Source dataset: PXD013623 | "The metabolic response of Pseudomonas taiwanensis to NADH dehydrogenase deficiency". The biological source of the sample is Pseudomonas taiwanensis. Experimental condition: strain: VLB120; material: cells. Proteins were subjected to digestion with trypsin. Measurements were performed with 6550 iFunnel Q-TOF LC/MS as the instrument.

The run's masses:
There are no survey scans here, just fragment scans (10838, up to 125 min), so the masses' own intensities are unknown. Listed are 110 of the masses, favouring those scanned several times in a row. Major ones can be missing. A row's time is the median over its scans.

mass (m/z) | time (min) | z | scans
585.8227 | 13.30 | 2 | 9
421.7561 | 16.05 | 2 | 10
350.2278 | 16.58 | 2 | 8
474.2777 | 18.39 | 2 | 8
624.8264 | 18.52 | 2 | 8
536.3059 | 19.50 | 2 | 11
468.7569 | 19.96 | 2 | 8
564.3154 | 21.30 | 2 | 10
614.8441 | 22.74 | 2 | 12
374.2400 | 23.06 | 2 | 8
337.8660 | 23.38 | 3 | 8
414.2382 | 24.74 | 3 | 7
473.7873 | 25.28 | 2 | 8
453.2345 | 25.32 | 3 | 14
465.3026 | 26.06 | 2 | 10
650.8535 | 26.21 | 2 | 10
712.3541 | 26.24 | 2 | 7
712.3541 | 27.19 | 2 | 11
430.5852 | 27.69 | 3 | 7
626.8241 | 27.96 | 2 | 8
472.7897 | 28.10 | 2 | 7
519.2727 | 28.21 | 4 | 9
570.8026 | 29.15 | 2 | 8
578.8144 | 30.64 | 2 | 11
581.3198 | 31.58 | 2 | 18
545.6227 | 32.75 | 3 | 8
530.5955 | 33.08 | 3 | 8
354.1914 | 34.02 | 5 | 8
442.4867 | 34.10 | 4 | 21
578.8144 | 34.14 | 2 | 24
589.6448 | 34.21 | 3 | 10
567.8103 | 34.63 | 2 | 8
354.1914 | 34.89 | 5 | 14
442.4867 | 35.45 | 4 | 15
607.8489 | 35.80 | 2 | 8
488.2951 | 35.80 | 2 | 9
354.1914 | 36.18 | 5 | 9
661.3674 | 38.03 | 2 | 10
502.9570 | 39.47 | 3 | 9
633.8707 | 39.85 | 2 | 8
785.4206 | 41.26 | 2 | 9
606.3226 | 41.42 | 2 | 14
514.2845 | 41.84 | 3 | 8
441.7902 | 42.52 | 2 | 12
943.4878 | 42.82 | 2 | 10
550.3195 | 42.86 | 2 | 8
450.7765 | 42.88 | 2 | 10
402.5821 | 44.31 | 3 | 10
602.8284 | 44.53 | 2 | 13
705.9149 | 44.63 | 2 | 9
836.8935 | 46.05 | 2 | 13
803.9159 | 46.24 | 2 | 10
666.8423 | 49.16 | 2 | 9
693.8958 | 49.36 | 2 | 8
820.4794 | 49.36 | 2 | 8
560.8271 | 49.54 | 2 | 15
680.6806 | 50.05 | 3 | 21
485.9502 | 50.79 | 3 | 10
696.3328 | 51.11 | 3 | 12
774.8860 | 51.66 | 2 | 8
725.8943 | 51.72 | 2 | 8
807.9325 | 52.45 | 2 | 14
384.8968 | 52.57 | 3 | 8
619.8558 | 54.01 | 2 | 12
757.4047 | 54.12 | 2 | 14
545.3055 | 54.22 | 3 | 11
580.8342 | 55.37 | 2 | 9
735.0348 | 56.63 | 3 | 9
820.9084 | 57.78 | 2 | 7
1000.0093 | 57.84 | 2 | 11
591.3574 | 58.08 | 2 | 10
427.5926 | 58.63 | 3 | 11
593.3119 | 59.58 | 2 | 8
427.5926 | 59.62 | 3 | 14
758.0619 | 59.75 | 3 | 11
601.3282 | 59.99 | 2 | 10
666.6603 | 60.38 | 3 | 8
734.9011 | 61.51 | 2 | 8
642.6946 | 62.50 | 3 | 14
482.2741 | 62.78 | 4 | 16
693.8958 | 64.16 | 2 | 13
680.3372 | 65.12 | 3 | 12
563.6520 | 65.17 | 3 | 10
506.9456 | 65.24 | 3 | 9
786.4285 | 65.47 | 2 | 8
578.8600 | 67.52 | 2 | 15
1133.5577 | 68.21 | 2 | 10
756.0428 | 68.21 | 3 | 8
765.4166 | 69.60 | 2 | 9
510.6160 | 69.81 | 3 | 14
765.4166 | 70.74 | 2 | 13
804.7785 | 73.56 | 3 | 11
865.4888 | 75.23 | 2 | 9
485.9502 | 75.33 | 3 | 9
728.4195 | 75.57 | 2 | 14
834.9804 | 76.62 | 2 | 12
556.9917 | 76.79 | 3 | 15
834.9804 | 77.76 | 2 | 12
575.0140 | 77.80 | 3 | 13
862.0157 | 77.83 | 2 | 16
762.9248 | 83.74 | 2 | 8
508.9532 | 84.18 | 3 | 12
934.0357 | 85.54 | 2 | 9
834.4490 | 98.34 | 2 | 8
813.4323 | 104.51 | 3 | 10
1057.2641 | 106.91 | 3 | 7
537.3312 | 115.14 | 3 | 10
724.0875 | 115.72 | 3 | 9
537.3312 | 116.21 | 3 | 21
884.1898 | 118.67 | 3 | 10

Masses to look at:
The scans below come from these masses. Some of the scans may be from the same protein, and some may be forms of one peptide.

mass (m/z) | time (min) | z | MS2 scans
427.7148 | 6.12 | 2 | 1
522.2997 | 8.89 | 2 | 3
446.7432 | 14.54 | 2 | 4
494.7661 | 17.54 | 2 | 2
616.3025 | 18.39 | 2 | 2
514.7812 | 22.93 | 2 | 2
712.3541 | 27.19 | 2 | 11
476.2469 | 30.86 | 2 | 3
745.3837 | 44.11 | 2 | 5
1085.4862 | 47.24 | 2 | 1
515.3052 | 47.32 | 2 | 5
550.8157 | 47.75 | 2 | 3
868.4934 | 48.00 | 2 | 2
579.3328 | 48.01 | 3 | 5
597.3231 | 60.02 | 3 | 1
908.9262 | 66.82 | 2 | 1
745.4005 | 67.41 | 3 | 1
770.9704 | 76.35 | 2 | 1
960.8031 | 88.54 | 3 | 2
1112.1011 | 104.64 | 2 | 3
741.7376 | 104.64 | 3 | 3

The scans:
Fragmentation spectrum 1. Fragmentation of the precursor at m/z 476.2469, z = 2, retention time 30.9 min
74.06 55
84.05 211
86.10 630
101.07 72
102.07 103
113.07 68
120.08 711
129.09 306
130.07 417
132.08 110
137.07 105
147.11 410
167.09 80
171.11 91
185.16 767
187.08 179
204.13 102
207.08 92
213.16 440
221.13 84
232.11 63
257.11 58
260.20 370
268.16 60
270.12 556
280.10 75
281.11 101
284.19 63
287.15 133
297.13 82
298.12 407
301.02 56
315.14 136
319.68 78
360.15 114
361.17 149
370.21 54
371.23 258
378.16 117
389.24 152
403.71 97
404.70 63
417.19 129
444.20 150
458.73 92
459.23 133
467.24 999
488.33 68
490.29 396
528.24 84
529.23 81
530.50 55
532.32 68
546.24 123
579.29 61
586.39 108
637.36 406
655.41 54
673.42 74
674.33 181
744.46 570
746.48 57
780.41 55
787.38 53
First choice: QWFTEIK
Conf.: confident
Fragment matches:
* 74.06 = imm(T)
* 86.10 = imm(L/I)
* 101.07 = a1
* 120.08 = imm(F)
* 147.11 = y1
* 260.20 = y2
* 287.15 = a2
* 297.13 = b2-H2O
* 298.12 = b2-NH3
* 315.14 = b2
* 360.15 = internal FTE-H2O
* 371.23 = y3-H2O
* 378.16 = internal FTE
* 389.24 = y3
* 403.71 = y6-NH3^2
* 444.20 = b3-H2O
* 467.24 = prec-H2O^2
* 490.29 = y4
* 546.24 = b4-NH3
* 637.36 = y5
* 787.38 = b6-H2O

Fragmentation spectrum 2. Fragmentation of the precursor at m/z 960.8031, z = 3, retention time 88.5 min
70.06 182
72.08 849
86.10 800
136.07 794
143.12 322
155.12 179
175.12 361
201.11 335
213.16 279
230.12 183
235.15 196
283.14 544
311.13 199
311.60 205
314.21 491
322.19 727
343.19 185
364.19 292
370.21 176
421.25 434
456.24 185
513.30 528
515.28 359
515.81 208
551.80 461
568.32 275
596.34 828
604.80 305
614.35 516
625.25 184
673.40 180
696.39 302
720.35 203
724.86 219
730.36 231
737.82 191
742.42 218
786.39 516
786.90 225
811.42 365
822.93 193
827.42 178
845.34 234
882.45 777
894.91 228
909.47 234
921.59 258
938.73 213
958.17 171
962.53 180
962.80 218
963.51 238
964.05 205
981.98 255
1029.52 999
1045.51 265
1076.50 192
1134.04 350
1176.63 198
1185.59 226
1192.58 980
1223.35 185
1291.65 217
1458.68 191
First choice: LVTQATPQQN(deam)GSYSLVYFADQFVFR
Conf.: likely
Fragment matches:
* 70.06 = imm(P)
* 72.08 = imm(V)
* 86.10 = imm(L/I)
* 136.07 = imm(Y)
* 175.12 = y1
* 213.16 = b2
* 230.12 = internal TQ
* 314.21 = b3
* 322.19 = y2
* 364.19 = internal YSL
* 421.25 = y3
* 513.30 = b5
* 568.32 = y4
* 596.34 = b6-H2O
* 614.35 = b6
* 696.39 = y5
* 811.42 = y6
* 882.45 = y7
* 1029.52 = y8
* 1076.50 = y18-H2O^2
* 1134.04 = y19^2
* 1192.58 = y9
* 1291.65 = y10
* 1458.68 = b14-H2O

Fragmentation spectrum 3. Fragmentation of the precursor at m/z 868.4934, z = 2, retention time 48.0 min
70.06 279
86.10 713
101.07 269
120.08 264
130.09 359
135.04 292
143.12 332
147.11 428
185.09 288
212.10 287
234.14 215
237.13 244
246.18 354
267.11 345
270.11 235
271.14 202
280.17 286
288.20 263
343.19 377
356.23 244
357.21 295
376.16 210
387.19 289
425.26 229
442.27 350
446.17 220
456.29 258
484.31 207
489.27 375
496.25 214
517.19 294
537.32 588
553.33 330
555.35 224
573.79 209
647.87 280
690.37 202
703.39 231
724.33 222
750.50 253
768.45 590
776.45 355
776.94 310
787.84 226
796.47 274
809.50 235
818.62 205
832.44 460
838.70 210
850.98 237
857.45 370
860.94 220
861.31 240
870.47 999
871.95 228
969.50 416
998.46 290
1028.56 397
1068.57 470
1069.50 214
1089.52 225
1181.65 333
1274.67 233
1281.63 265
First choice: LAGTVLLVHETLDQVK
Conf.: confident
Fragment matches:
* 86.10 = imm(L/I)
* 101.07 = imm(Q)
* 130.09 = y1-NH3
* 147.11 = y1
* 246.18 = y2
* 343.19 = b4
* 356.23 = y3-H2O
* 357.21 = y3-NH3
* 442.27 = b5
* 489.27 = y4
* 555.35 = b6
* 647.87 = y11^2
* 703.39 = y6
* 776.45 = y14^2
* 832.44 = y7
* 969.50 = y8
* 1068.57 = y9
* 1181.65 = y10

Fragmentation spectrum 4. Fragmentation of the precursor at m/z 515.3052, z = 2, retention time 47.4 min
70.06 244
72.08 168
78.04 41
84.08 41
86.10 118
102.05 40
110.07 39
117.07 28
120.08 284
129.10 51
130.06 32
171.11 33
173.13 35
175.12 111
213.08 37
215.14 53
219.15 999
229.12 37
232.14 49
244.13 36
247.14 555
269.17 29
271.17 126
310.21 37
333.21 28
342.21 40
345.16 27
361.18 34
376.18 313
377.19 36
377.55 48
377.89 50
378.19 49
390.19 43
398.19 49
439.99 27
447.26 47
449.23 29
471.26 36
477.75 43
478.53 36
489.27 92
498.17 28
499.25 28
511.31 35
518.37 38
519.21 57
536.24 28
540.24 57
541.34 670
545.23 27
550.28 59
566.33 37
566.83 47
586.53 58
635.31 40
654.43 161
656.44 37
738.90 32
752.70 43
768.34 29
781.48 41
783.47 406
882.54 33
First choice: FVELPLVGR
Conf.: confident
Fragment matches:
* 70.06 = imm(P)
* 72.08 = imm(V)
* 86.10 = imm(L/I)
* 120.08 = imm(F)
* 175.12 = y1
* 219.15 = a2
* 229.12 = internal VE
* 232.14 = y2
* 247.14 = b2
* 271.17 = y5^2
* 376.18 = b3
* 471.26 = b4-H2O
* 489.27 = b4
* 541.34 = y5
* 654.43 = y6
* 783.47 = y7
* 882.54 = y8

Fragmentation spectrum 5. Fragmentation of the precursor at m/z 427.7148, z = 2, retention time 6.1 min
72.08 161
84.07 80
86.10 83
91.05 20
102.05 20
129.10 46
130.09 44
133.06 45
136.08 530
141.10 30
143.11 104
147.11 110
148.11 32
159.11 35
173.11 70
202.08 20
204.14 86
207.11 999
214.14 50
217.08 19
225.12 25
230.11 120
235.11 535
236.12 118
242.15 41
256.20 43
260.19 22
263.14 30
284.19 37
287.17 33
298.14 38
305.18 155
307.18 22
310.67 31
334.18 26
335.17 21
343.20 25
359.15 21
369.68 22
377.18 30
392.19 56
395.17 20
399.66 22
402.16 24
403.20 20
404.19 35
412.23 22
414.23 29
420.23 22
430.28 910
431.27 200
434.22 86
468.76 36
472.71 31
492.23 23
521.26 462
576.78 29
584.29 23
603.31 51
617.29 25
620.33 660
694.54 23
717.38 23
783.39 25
First choice: AYVSETGK
Conf.: confident
Fragment matches:
* 72.08 = imm(V)
* 102.05 = imm(E)
* 129.10 = y1-H2O
* 130.09 = y1-NH3
* 136.08 = imm(Y)
* 147.11 = y1
* 204.14 = y2
* 207.11 = a2
* 217.08 = internal SE
* 235.11 = b2
* 287.17 = y3-H2O
* 305.18 = y3
* 310.67 = y6^2
* 334.18 = b3
* 392.19 = y7^2
* 403.20 = b4-H2O
* 434.22 = y4
* 521.26 = y5
* 620.33 = y6
* 783.39 = y7

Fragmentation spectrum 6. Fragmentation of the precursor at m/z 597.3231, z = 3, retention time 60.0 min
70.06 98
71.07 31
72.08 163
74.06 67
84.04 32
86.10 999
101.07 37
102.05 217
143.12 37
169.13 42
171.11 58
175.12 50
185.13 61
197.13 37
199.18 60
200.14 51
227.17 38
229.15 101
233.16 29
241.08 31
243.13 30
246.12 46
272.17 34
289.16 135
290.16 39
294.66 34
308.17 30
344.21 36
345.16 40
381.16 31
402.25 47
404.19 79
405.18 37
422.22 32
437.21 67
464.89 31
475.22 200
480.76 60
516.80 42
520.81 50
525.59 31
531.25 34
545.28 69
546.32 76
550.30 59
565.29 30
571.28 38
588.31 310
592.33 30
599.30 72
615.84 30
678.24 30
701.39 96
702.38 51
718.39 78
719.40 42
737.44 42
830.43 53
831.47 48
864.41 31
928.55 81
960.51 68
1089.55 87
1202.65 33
First choice: AEHVLPAIEEILADNR
Conf.: probable
Fragment matches:
* 70.06 = imm(P)
* 72.08 = imm(V)
* 84.04 = imm(E-H2O)
* 86.10 = imm(L/I)
* 102.05 = imm(E)
* 175.12 = y1
* 185.13 = internal AI
* 243.13 = internal IE
* 289.16 = y2
* 294.66 = y5^2
* 404.19 = y3
* 437.21 = b4
* 475.22 = y4
* 480.76 = b9^2
* 545.28 = b10^2
* 550.30 = b5
* 571.28 = y5-NH3
* 588.31 = y5
* 701.39 = y6
* 718.39 = b7
* 830.43 = y7
* 831.47 = b8
* 960.51 = b9
* 1089.55 = b10
* 1202.65 = b11

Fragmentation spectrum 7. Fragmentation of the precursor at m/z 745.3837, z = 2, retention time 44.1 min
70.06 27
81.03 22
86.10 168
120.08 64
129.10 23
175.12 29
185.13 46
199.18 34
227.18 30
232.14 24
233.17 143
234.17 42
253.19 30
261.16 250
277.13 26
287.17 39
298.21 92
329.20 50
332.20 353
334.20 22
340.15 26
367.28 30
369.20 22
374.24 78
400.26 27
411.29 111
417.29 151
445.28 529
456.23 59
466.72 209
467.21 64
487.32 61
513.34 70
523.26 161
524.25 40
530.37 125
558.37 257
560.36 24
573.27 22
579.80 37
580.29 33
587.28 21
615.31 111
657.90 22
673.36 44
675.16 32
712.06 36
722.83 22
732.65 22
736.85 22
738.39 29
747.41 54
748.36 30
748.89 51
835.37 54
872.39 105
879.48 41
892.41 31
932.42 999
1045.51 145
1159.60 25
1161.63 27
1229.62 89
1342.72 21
First choice: FLALLPYTDSHGR
Conf.: probable
Fragment matches:
* 70.06 = imm(P)
* 86.10 = imm(L/I)
* 120.08 = imm(F)
* 175.12 = y1
* 185.13 = internal LA
* 232.14 = y2
* 233.17 = a2
* 261.16 = b2
* 298.21 = internal LAL
* 332.20 = b3
* 369.20 = y3
* 417.29 = a4
* 445.28 = b4
* 456.23 = y4
* 466.72 = y8^2
* 523.26 = y9^2
* 530.37 = a5
* 558.37 = b5
* 579.80 = y10^2
* 615.31 = y11^2
* 835.37 = y7
* 932.42 = y8
* 1045.51 = y9
* 1229.62 = y11
* 1342.72 = y12

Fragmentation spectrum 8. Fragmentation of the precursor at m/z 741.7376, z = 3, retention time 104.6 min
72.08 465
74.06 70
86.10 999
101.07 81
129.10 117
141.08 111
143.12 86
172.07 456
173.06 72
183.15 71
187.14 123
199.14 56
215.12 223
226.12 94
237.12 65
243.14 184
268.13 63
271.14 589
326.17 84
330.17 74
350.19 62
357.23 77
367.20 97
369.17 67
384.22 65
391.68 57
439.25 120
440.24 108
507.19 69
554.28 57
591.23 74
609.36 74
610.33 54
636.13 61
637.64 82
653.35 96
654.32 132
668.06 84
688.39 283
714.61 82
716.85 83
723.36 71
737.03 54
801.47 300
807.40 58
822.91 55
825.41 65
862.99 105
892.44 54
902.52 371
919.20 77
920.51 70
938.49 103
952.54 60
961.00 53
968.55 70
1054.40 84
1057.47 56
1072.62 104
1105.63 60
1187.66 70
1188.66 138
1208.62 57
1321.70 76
First choice: GNVLDPLDIVDGITLDALLEK
Conf.: confident
Fragment matches:
* 72.08 = imm(V)
* 74.06 = y1^2
* 86.10 = imm(L/I)
* 129.10 = y1-H2O
* 172.07 = b2
* 173.06 = internal DG
* 243.14 = a3
* 271.14 = b3
* 326.17 = internal LDP
* 330.17 = internal TLD
* 367.20 = b4-NH3
* 384.22 = b4
* 439.25 = internal LDPL
* 653.35 = internal PLDIVD
* 688.39 = y6
* 801.47 = y7
* 807.40 = b8-NH3
* 862.99 = y16^2
* 902.52 = y8
* 920.51 = y17^2
* 968.55 = y18-NH3^2
* 1072.62 = y10
* 1187.66 = y11
* 1208.62 = b12
* 1321.70 = b13

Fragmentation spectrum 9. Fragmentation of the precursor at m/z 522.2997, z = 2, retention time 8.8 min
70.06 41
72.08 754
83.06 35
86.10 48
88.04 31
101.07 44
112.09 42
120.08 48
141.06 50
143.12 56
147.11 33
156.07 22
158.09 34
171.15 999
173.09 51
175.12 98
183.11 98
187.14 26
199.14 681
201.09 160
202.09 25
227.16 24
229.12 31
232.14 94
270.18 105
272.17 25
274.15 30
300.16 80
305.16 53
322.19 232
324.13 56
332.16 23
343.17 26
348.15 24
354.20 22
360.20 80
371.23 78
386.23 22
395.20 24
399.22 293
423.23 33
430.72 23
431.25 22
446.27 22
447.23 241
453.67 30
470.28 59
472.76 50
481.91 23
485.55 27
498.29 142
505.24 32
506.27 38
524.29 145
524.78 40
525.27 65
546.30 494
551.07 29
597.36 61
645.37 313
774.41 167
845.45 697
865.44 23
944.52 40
First choice: VVAEVVSQGR
Conf.: probable
Fragment matches:
* 72.08 = imm(V)
* 101.07 = imm(Q)
* 112.09 = imm(R-NH3)
* 158.09 = y1-NH3
* 171.15 = a2
* 175.12 = y1
* 199.14 = b2
* 229.12 = internal EV
* 232.14 = y2
* 270.18 = b3
* 300.16 = internal VAE
* 343.17 = y3-NH3
* 360.20 = y3
* 371.23 = a4
* 399.22 = b4
* 423.23 = y8^2
* 447.23 = y4
* 472.76 = y9^2
* 498.29 = b5
* 546.30 = y5
* 597.36 = b6
* 645.37 = y6
* 774.41 = y7
* 845.45 = y8
* 944.52 = y9

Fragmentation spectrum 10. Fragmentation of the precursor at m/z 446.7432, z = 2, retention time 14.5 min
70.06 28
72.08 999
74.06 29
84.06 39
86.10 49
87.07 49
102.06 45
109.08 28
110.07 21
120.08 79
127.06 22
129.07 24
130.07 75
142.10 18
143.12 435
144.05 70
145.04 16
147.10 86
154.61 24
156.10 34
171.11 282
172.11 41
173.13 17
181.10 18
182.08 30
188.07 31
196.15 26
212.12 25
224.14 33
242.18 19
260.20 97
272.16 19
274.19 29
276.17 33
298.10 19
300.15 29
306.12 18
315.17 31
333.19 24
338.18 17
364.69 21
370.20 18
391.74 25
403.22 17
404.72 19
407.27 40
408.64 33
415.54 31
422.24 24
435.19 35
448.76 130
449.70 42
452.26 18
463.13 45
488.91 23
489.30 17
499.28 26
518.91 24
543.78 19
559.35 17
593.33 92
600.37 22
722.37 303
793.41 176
First choice: VAEGEFLK
Conf.: probable
Fragment matches:
* 72.08 = imm(V)
* 86.10 = imm(L/I)
* 102.06 = imm(E)
* 120.08 = imm(F)
* 143.12 = a2
* 171.11 = b2
* 260.20 = y2
* 300.15 = b3
* 407.27 = y3
* 593.33 = y5
* 722.37 = y6
* 793.41 = y7

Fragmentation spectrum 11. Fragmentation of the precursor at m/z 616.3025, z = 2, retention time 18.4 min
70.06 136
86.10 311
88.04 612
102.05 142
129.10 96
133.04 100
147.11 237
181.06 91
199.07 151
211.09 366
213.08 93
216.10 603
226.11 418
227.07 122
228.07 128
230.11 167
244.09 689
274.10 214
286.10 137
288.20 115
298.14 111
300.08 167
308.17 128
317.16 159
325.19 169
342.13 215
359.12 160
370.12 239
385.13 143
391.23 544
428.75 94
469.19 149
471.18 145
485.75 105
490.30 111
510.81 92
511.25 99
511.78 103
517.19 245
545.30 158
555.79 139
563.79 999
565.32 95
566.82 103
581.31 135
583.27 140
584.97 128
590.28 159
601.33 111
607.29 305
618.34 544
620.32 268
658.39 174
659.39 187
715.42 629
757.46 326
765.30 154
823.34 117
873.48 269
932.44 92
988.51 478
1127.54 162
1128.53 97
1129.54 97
First choice: NEDGTPQVPFK
Conf.: probable
Fragment matches:
* 70.06 = imm(P)
* 88.04 = imm(D)
* 102.05 = imm(E)
* 147.11 = y1
* 216.10 = a2
* 227.07 = b2-NH3
* 244.09 = b2
* 325.19 = internal PQV
* 359.12 = b3
* 391.23 = y3
* 485.75 = y9-H2O^2
* 490.30 = y4
* 517.19 = b5
* 601.33 = y5-NH3
* 607.29 = prec-H2O^2
* 715.42 = y6
* 823.34 = b8-H2O
* 873.48 = y8
* 988.51 = y9

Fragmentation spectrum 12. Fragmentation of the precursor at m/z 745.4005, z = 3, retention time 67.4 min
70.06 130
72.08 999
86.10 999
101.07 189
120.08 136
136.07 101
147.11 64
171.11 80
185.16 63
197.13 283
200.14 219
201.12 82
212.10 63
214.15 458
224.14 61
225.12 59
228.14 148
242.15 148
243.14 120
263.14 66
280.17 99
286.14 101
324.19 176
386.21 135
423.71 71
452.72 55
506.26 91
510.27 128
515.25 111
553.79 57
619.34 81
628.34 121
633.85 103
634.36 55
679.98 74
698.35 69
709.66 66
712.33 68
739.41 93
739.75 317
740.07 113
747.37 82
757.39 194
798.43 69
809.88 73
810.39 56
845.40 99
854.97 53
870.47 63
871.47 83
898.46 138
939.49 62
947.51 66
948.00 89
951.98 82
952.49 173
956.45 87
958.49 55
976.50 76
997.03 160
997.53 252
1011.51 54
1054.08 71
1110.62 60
First choice: QIVADLDAQGLLVSIDDHALK
Conf.: probable
Fragment matches:
* 72.08 = imm(V)
* 86.10 = imm(L/I)
* 101.07 = a1
* 147.11 = y1
* 171.11 = internal VA
* 214.15 = a2
* 224.14 = b2-H2O
* 225.12 = b2-NH3
* 242.15 = b2
* 286.14 = internal VAD
* 324.19 = b3-NH3
* 698.35 = y6
* 739.41 = prec-H2O^3
* 898.46 = y8
* 947.51 = y18^2
* 948.00 = y18^2 13C
* 952.49 = b18^2
* 997.03 = y19^2
* 997.53 = y9
* 1011.51 = b10
* 1110.62 = y10

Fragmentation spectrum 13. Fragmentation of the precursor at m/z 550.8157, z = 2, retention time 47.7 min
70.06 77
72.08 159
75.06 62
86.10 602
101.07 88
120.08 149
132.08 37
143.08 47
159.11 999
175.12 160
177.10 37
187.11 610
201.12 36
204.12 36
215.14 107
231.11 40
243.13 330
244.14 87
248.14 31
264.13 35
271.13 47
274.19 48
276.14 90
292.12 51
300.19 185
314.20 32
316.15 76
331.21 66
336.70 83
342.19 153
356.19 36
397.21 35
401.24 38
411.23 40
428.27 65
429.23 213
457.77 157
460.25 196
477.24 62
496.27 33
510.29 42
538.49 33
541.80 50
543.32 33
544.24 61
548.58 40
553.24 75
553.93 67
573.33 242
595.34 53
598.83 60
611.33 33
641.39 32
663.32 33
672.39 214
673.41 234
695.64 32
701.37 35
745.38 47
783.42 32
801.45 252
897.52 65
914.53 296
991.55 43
First choice: SVLEVLEGVR
Conf.: confident
Fragment matches:
* 72.08 = imm(V)
* 86.10 = imm(L/I)
* 159.11 = a2
* 175.12 = y1
* 187.11 = b2
* 215.14 = internal LE-CO
* 243.13 = internal LE
* 274.19 = y2
* 300.19 = b3
* 331.21 = y3
* 336.70 = y6^2
* 401.24 = a4
* 411.23 = b4-H2O
* 429.23 = b4
* 457.77 = y8^2
* 460.25 = y4
* 510.29 = b5-H2O
* 541.80 = prec-H2O^2
* 573.33 = y5
* 641.39 = b6
* 672.39 = y6
* 783.42 = y7-H2O
* 801.45 = y7
* 914.53 = y8

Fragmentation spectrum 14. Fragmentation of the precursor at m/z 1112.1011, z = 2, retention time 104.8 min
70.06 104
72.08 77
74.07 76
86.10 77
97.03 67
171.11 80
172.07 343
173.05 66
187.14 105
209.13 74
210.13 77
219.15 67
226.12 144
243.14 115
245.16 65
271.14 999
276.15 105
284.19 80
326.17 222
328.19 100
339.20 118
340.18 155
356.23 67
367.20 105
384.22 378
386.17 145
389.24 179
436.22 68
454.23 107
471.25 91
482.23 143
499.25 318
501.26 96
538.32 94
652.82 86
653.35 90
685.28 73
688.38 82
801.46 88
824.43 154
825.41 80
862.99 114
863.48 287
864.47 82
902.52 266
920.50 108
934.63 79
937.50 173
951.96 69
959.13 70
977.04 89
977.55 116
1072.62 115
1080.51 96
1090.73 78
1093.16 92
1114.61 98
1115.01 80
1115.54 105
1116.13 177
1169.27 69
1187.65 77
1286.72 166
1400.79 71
The same neutral mass as scan 8, in a different charge state and at about the same time. Shared peaks include that scan's b4, y6, y7, y8, y10, y11, y16^2 and y17^2.
First choice: GNVLDPLDIVDGITLDALLEK
Conf.: confident
Fragment matches:
* 70.06 = imm(P)
* 72.08 = imm(V)
* 86.10 = imm(L/I)
* 171.11 = internal GI
* 172.07 = b2
* 173.05 = internal DG
* 243.14 = a3
* 271.14 = b3
* 276.15 = y2
* 326.17 = internal LDP
* 328.19 = internal VLD
* 356.23 = a4
* 367.20 = b4-NH3
* 384.22 = b4
* 389.24 = y3
* 482.23 = b5-NH3
* 499.25 = b5
* 538.32 = internal PLDIV
* 653.35 = internal PLDIVD
* 688.38 = y6
* 801.46 = y7
* 862.99 = y16^2
* 902.52 = y8
* 920.50 = y17^2
* 937.50 = b9
* 977.04 = y18^2
* 1072.62 = y10
* 1187.65 = y11
* 1286.72 = y12

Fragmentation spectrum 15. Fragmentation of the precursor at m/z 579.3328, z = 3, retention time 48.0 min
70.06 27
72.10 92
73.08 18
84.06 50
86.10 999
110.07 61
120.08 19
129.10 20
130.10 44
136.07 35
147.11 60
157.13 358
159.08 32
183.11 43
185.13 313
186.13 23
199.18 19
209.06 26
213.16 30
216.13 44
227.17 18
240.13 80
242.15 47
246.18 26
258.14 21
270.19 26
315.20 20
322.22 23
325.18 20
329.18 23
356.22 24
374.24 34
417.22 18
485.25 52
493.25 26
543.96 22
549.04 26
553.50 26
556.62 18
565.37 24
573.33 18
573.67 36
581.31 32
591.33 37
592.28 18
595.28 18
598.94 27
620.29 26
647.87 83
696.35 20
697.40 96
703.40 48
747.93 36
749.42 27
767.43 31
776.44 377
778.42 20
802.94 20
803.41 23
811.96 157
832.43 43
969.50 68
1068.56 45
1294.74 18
Same neutral mass as scan 3, at another charge and at about the same time. Shared peaks include that scan's y1, y2, y6, y7, y8, y9, y11^2 and y14^2.
First choice: LAGTVLLVHETLDQVK
Conf.: confident
Fragment matches:
* 86.10 = imm(L/I)
* 110.07 = imm(H)
* 129.10 = y1-H2O
* 147.11 = y1
* 157.13 = a2
* 159.08 = internal GT
* 185.13 = b2
* 199.18 = internal LL-CO
* 213.16 = internal VL
* 227.17 = internal LL
* 240.13 = internal GTV-H2O
* 242.15 = b3
* 246.18 = y2
* 258.14 = internal GTV
* 325.18 = b4-H2O
* 374.24 = y3
* 485.25 = y8^2
* 573.33 = prec-H2O^3
* 573.67 = prec-NH3^3
* 591.33 = y10^2
* 647.87 = y11^2
* 697.40 = y12^2
* 703.40 = y6
* 747.93 = y13^2
* 767.43 = y14-H2O^2
* 776.44 = y14^2
* 802.94 = y15-H2O^2
* 811.96 = y15^2
* 832.43 = y7
* 969.50 = y8
* 1068.56 = y9
* 1294.74 = y11

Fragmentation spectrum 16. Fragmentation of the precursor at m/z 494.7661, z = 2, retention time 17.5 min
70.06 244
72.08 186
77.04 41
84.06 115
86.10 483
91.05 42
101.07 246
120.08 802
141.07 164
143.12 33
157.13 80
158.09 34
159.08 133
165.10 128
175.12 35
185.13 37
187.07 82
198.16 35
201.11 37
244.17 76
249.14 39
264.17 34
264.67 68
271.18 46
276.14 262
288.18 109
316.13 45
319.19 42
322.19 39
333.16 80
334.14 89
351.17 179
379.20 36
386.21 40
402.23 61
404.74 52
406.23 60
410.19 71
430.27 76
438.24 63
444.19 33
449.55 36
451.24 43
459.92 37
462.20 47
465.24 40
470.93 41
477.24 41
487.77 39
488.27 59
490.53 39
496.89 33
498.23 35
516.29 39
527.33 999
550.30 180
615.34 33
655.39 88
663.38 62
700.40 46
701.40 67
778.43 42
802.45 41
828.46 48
First choice: ADFQPAALR
Conf.: probable
Fragment matches:
* 86.10 = imm(L/I)
* 101.07 = imm(Q)
* 120.08 = imm(F)
* 157.13 = internal AL-CO
* 158.09 = y1-NH3
* 175.12 = y1
* 185.13 = internal AL
* 187.07 = b2
* 264.17 = y5^2
* 271.18 = y2-NH3
* 276.14 = internal FQ
* 316.13 = b3-H2O
* 334.14 = b3
* 430.27 = y4
* 444.19 = b4-H2O
* 462.20 = b4
* 527.33 = y5
* 655.39 = y6
* 802.45 = y7

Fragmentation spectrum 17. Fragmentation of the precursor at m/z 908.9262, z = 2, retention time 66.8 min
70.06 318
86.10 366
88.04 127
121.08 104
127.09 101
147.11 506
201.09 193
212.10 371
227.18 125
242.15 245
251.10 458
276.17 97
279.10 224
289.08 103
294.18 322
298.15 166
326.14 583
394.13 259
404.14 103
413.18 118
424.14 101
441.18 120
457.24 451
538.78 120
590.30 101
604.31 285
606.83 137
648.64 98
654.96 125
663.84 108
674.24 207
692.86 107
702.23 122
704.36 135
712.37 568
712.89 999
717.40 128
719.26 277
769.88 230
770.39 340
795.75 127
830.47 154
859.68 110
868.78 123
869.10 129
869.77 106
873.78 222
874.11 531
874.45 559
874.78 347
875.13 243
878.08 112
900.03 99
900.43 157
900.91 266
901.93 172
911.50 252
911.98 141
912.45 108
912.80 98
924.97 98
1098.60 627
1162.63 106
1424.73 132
First choice: DYDPNNPGNILFYFK
Conf.: confident
Fragment matches:
* 70.06 = imm(P)
* 86.10 = imm(L/I)
* 88.04 = a1
* 147.11 = y1
* 251.10 = a2
* 276.17 = y2-H2O
* 279.10 = b2
* 294.18 = y2
* 326.14 = internal PNN
* 394.13 = b3
* 457.24 = y3
* 604.31 = y4
* 606.83 = y10^2
* 663.84 = y11^2
* 702.23 = b6-NH3
* 712.37 = y12^2
* 717.40 = y5
* 719.26 = b6
* 769.88 = y13^2
* 770.39 = y13^2 13C
* 830.47 = y6
* 900.43 = prec-NH3^2
* 1098.60 = y9

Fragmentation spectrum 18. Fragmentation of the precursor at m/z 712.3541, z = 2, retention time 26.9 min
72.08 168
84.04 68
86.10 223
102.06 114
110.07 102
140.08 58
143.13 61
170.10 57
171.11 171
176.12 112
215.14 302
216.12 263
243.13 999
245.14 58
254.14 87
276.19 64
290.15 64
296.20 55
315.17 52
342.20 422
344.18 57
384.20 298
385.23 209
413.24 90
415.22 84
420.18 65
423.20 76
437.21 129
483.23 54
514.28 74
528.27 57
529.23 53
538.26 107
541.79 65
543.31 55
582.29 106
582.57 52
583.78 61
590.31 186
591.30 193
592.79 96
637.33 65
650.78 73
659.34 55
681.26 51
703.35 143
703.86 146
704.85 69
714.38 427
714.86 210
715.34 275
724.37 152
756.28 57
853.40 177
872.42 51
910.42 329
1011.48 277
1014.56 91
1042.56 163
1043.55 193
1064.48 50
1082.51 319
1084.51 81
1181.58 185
First choice: LEVATGESVTFDR
Conf.: confident
Fragment matches:
* 72.08 = imm(V)
* 86.10 = imm(L/I)
* 102.06 = imm(E)
* 171.11 = internal VA
* 215.14 = a2
* 243.13 = b2
* 290.15 = y2
* 342.20 = b3
* 413.24 = b4
* 420.18 = y3-NH3
* 437.21 = y3
* 514.28 = b5
* 538.26 = y4
* 582.29 = y11-H2O^2
* 591.30 = y11^2
* 637.33 = y5
* 703.35 = prec-H2O^2
* 703.86 = prec-NH3^2
* 724.37 = y6
* 853.40 = y7
* 910.42 = y8
* 1011.48 = y9
* 1064.48 = y10-H2O
* 1082.51 = y10
* 1181.58 = y11

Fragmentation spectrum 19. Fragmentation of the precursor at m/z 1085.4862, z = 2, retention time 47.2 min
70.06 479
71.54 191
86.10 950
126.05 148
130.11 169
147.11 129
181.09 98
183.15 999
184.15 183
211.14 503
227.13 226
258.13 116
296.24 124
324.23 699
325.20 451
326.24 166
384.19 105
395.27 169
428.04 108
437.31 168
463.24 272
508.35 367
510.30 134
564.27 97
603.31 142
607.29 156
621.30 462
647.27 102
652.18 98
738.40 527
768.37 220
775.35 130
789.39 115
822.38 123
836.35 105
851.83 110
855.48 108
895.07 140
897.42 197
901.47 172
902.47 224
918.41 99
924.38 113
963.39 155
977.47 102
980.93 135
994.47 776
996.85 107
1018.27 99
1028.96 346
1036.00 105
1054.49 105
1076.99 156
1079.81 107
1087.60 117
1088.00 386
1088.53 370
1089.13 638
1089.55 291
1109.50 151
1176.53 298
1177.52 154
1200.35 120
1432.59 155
First choice: IPIIADDYC(cam)DPEFGTGC(cam)VK
Conf.: confident
Fragment matches:
* 70.06 = imm(P)
* 86.10 = imm(L/I)
* 147.11 = y1
* 183.15 = a2
* 211.14 = b2
* 296.24 = a3
* 324.23 = b3
* 395.27 = internal PIIA
* 437.31 = b4
* 463.24 = y4
* 508.35 = b5
* 510.30 = internal PIIAD
* 564.27 = y5
* 621.30 = y6
* 738.40 = b7
* 768.37 = y7
* 897.42 = y8
* 901.47 = b8
* 994.47 = y9
* 1028.96 = y18^2
* 1076.99 = prec-NH3^2
* 1109.50 = y10
* 1176.53 = b10
* 1432.59 = y12

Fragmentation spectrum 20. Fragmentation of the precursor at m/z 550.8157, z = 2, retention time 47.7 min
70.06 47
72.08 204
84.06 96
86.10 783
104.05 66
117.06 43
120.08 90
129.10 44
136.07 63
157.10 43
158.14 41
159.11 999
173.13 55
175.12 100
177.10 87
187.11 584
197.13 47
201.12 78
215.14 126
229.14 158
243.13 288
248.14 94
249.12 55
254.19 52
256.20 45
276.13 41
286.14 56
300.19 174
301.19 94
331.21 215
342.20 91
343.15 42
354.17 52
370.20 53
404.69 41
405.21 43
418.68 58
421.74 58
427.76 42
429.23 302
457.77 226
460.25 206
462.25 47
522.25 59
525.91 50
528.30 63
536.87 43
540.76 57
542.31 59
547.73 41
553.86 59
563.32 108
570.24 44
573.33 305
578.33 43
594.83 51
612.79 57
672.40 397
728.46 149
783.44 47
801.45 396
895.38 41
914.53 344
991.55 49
Same precursor as scan 13 and at about the same time. The peaks in common include that scan's y1, y3, y4, y5, y6, y7, y8 and y8^2.
First choice: SVLEVLEGVR
Conf.: confident
Fragment matches:
* 72.08 = imm(V)
* 86.10 = imm(L/I)
* 159.11 = a2
* 175.12 = y1
* 187.11 = b2
* 215.14 = internal LE-CO
* 243.13 = internal LE
* 286.14 = internal EGV
* 300.19 = b3
* 331.21 = y3
* 342.20 = internal VLE
* 429.23 = b4
* 457.77 = y8^2
* 460.25 = y4
* 528.30 = b5
* 542.31 = prec-NH3^2
* 573.33 = y5
* 672.40 = y6
* 783.44 = y7-H2O
* 801.45 = y7
* 914.53 = y8

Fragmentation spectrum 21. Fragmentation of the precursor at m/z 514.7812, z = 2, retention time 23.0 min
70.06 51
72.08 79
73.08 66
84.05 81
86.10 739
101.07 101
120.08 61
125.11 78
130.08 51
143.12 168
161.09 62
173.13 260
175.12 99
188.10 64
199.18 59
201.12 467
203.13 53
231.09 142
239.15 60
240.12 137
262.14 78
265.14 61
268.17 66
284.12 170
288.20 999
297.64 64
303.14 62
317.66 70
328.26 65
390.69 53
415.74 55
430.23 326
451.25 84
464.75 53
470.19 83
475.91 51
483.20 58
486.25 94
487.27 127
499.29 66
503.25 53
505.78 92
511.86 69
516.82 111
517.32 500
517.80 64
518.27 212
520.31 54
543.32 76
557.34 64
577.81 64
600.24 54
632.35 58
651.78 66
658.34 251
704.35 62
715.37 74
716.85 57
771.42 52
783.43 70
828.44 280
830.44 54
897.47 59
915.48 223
First choice: LSGIDLPADK
Conf.: confident
Fragment matches:
* 70.06 = imm(P)
* 86.10 = imm(L/I)
* 130.08 = y1-NH3
* 173.13 = a2
* 201.12 = b2
* 262.14 = y2
* 284.12 = internal PAD
* 430.23 = y4
* 486.25 = b5
* 505.78 = prec-H2O^2
* 543.32 = y5
* 658.34 = y6
* 771.42 = y7
* 828.44 = y8
* 897.47 = y9-H2O
* 915.48 = y9

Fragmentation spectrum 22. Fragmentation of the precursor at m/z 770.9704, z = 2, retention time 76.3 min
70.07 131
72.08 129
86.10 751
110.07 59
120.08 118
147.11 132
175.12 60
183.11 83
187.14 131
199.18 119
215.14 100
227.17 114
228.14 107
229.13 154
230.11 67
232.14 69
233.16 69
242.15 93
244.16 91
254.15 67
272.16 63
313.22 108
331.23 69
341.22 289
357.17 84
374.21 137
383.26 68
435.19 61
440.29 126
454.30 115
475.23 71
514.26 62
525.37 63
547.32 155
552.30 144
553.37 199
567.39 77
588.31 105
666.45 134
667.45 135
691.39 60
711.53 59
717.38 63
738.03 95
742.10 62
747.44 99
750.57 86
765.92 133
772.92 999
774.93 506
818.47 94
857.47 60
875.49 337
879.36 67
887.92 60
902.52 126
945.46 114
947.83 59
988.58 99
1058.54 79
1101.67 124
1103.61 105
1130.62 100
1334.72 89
First choice: VAGLVLLGAVTPVFGK
Conf.: confident
Fragment matches:
* 70.07 = imm(P)
* 72.08 = imm(V)
* 86.10 = imm(L/I)
* 120.08 = imm(F)
* 147.11 = y1
* 228.14 = b3
* 242.15 = internal AGL
* 254.15 = internal AVT-H2O
* 272.16 = internal AVT
* 313.22 = a4
* 341.22 = b4
* 440.29 = b5
* 525.37 = a6
* 547.32 = y5
* 553.37 = b6
* 666.45 = b7
* 747.44 = y7
* 818.47 = y8
* 875.49 = y9
* 988.58 = y10
* 1101.67 = y11

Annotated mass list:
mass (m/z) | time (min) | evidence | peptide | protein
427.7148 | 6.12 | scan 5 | AYVSETGK | rpsR
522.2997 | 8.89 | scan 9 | VVAEVVSQGR | rplU
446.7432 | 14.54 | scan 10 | VAEGEFLK | rplU
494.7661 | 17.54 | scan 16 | ADFQPAALR | DUF1329 domain-containing protein (A0ABR6V7M7)
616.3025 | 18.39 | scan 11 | NEDGTPQVPFK | valS
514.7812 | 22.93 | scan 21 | LSGIDLPADK | prlC
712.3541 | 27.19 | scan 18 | LEVATGESVTFDR | rplU
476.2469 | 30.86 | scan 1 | QWFTEIK | rplU
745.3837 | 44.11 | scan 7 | FLALLPYTDSHGR | rpsR
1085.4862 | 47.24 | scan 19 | IPIIADDYC(cam)DPEFGTGC(cam)VK | valS
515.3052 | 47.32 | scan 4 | FVELPLVGR | valS
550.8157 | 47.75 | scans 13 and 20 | SVLEVLEGVR | prlC
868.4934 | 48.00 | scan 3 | LAGTVLLVHETLDQVK | DUF1329 domain-containing protein (A0ABR6V7M7)
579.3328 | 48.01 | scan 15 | LAGTVLLVHETLDQVK | DUF1329 domain-containing protein (A0ABR6V7M7)
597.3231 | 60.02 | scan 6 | AEHVLPAIEEILADNR | prlC
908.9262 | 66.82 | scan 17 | DYDPNNPGNILFYFK | DUF1329 domain-containing protein (A0ABR6V7M7)
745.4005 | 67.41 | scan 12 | QIVADLDAQGLLVSIDDHALK | valS
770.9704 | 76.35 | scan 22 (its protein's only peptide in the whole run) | VAGLVLLGAVTPVFGK | Alpha/beta hydrolase (A0ABR6VEH8) (rests on one peptide)
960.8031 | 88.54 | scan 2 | LVTQATPQQN(deam)GSYSLVYFADQFVFR (uncertain) | DUF1329 domain-containing protein (A0ABR6V7M7), if the peptide is right
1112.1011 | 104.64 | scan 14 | GNVLDPLDIVDGITLDALLEK | valS
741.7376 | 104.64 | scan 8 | GNVLDPLDIVDGITLDALLEK | valS

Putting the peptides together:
- Scans 1, 9, 10 and 18: 4 peptides of Large ribosomal subunit protein bL21 (rplU, A0ABR6V887). These scans cover residues 15-22, 26-38, 60-69 and 92-98 of its 104 residues.
- Scans 3, 15, 16 and 17: 3 peptides of DUF1329 domain-containing protein (HU747_12670, A0ABR6V7M7). These scans cover residues 212-226, 235-250 and 441-449 of its 454 residues. Scan 2 may belong here too.
- Scans 4, 8, 11, 12, 14 and 19: 5 peptides of Valine--tRNA ligase (valS, A0A7L9GGR4). These scans cover residues 246-254, 256-274, 340-360, 526-536 and 557-577 of its 948 residues.
- Scans 5 and 7: 2 peptides of 30S ribosomal protein S18 (rpsR, A0ABR6V3N2). These scans cover residues 31-38 and 64-76 of its 76 residues.
- Scans 6, 13, 20 and 21: 3 peptides of oligopeptidase A (prlC, A0ABR6V6U2). These scans cover residues 33-48, 154-163 and 583-592 of its 694 residues.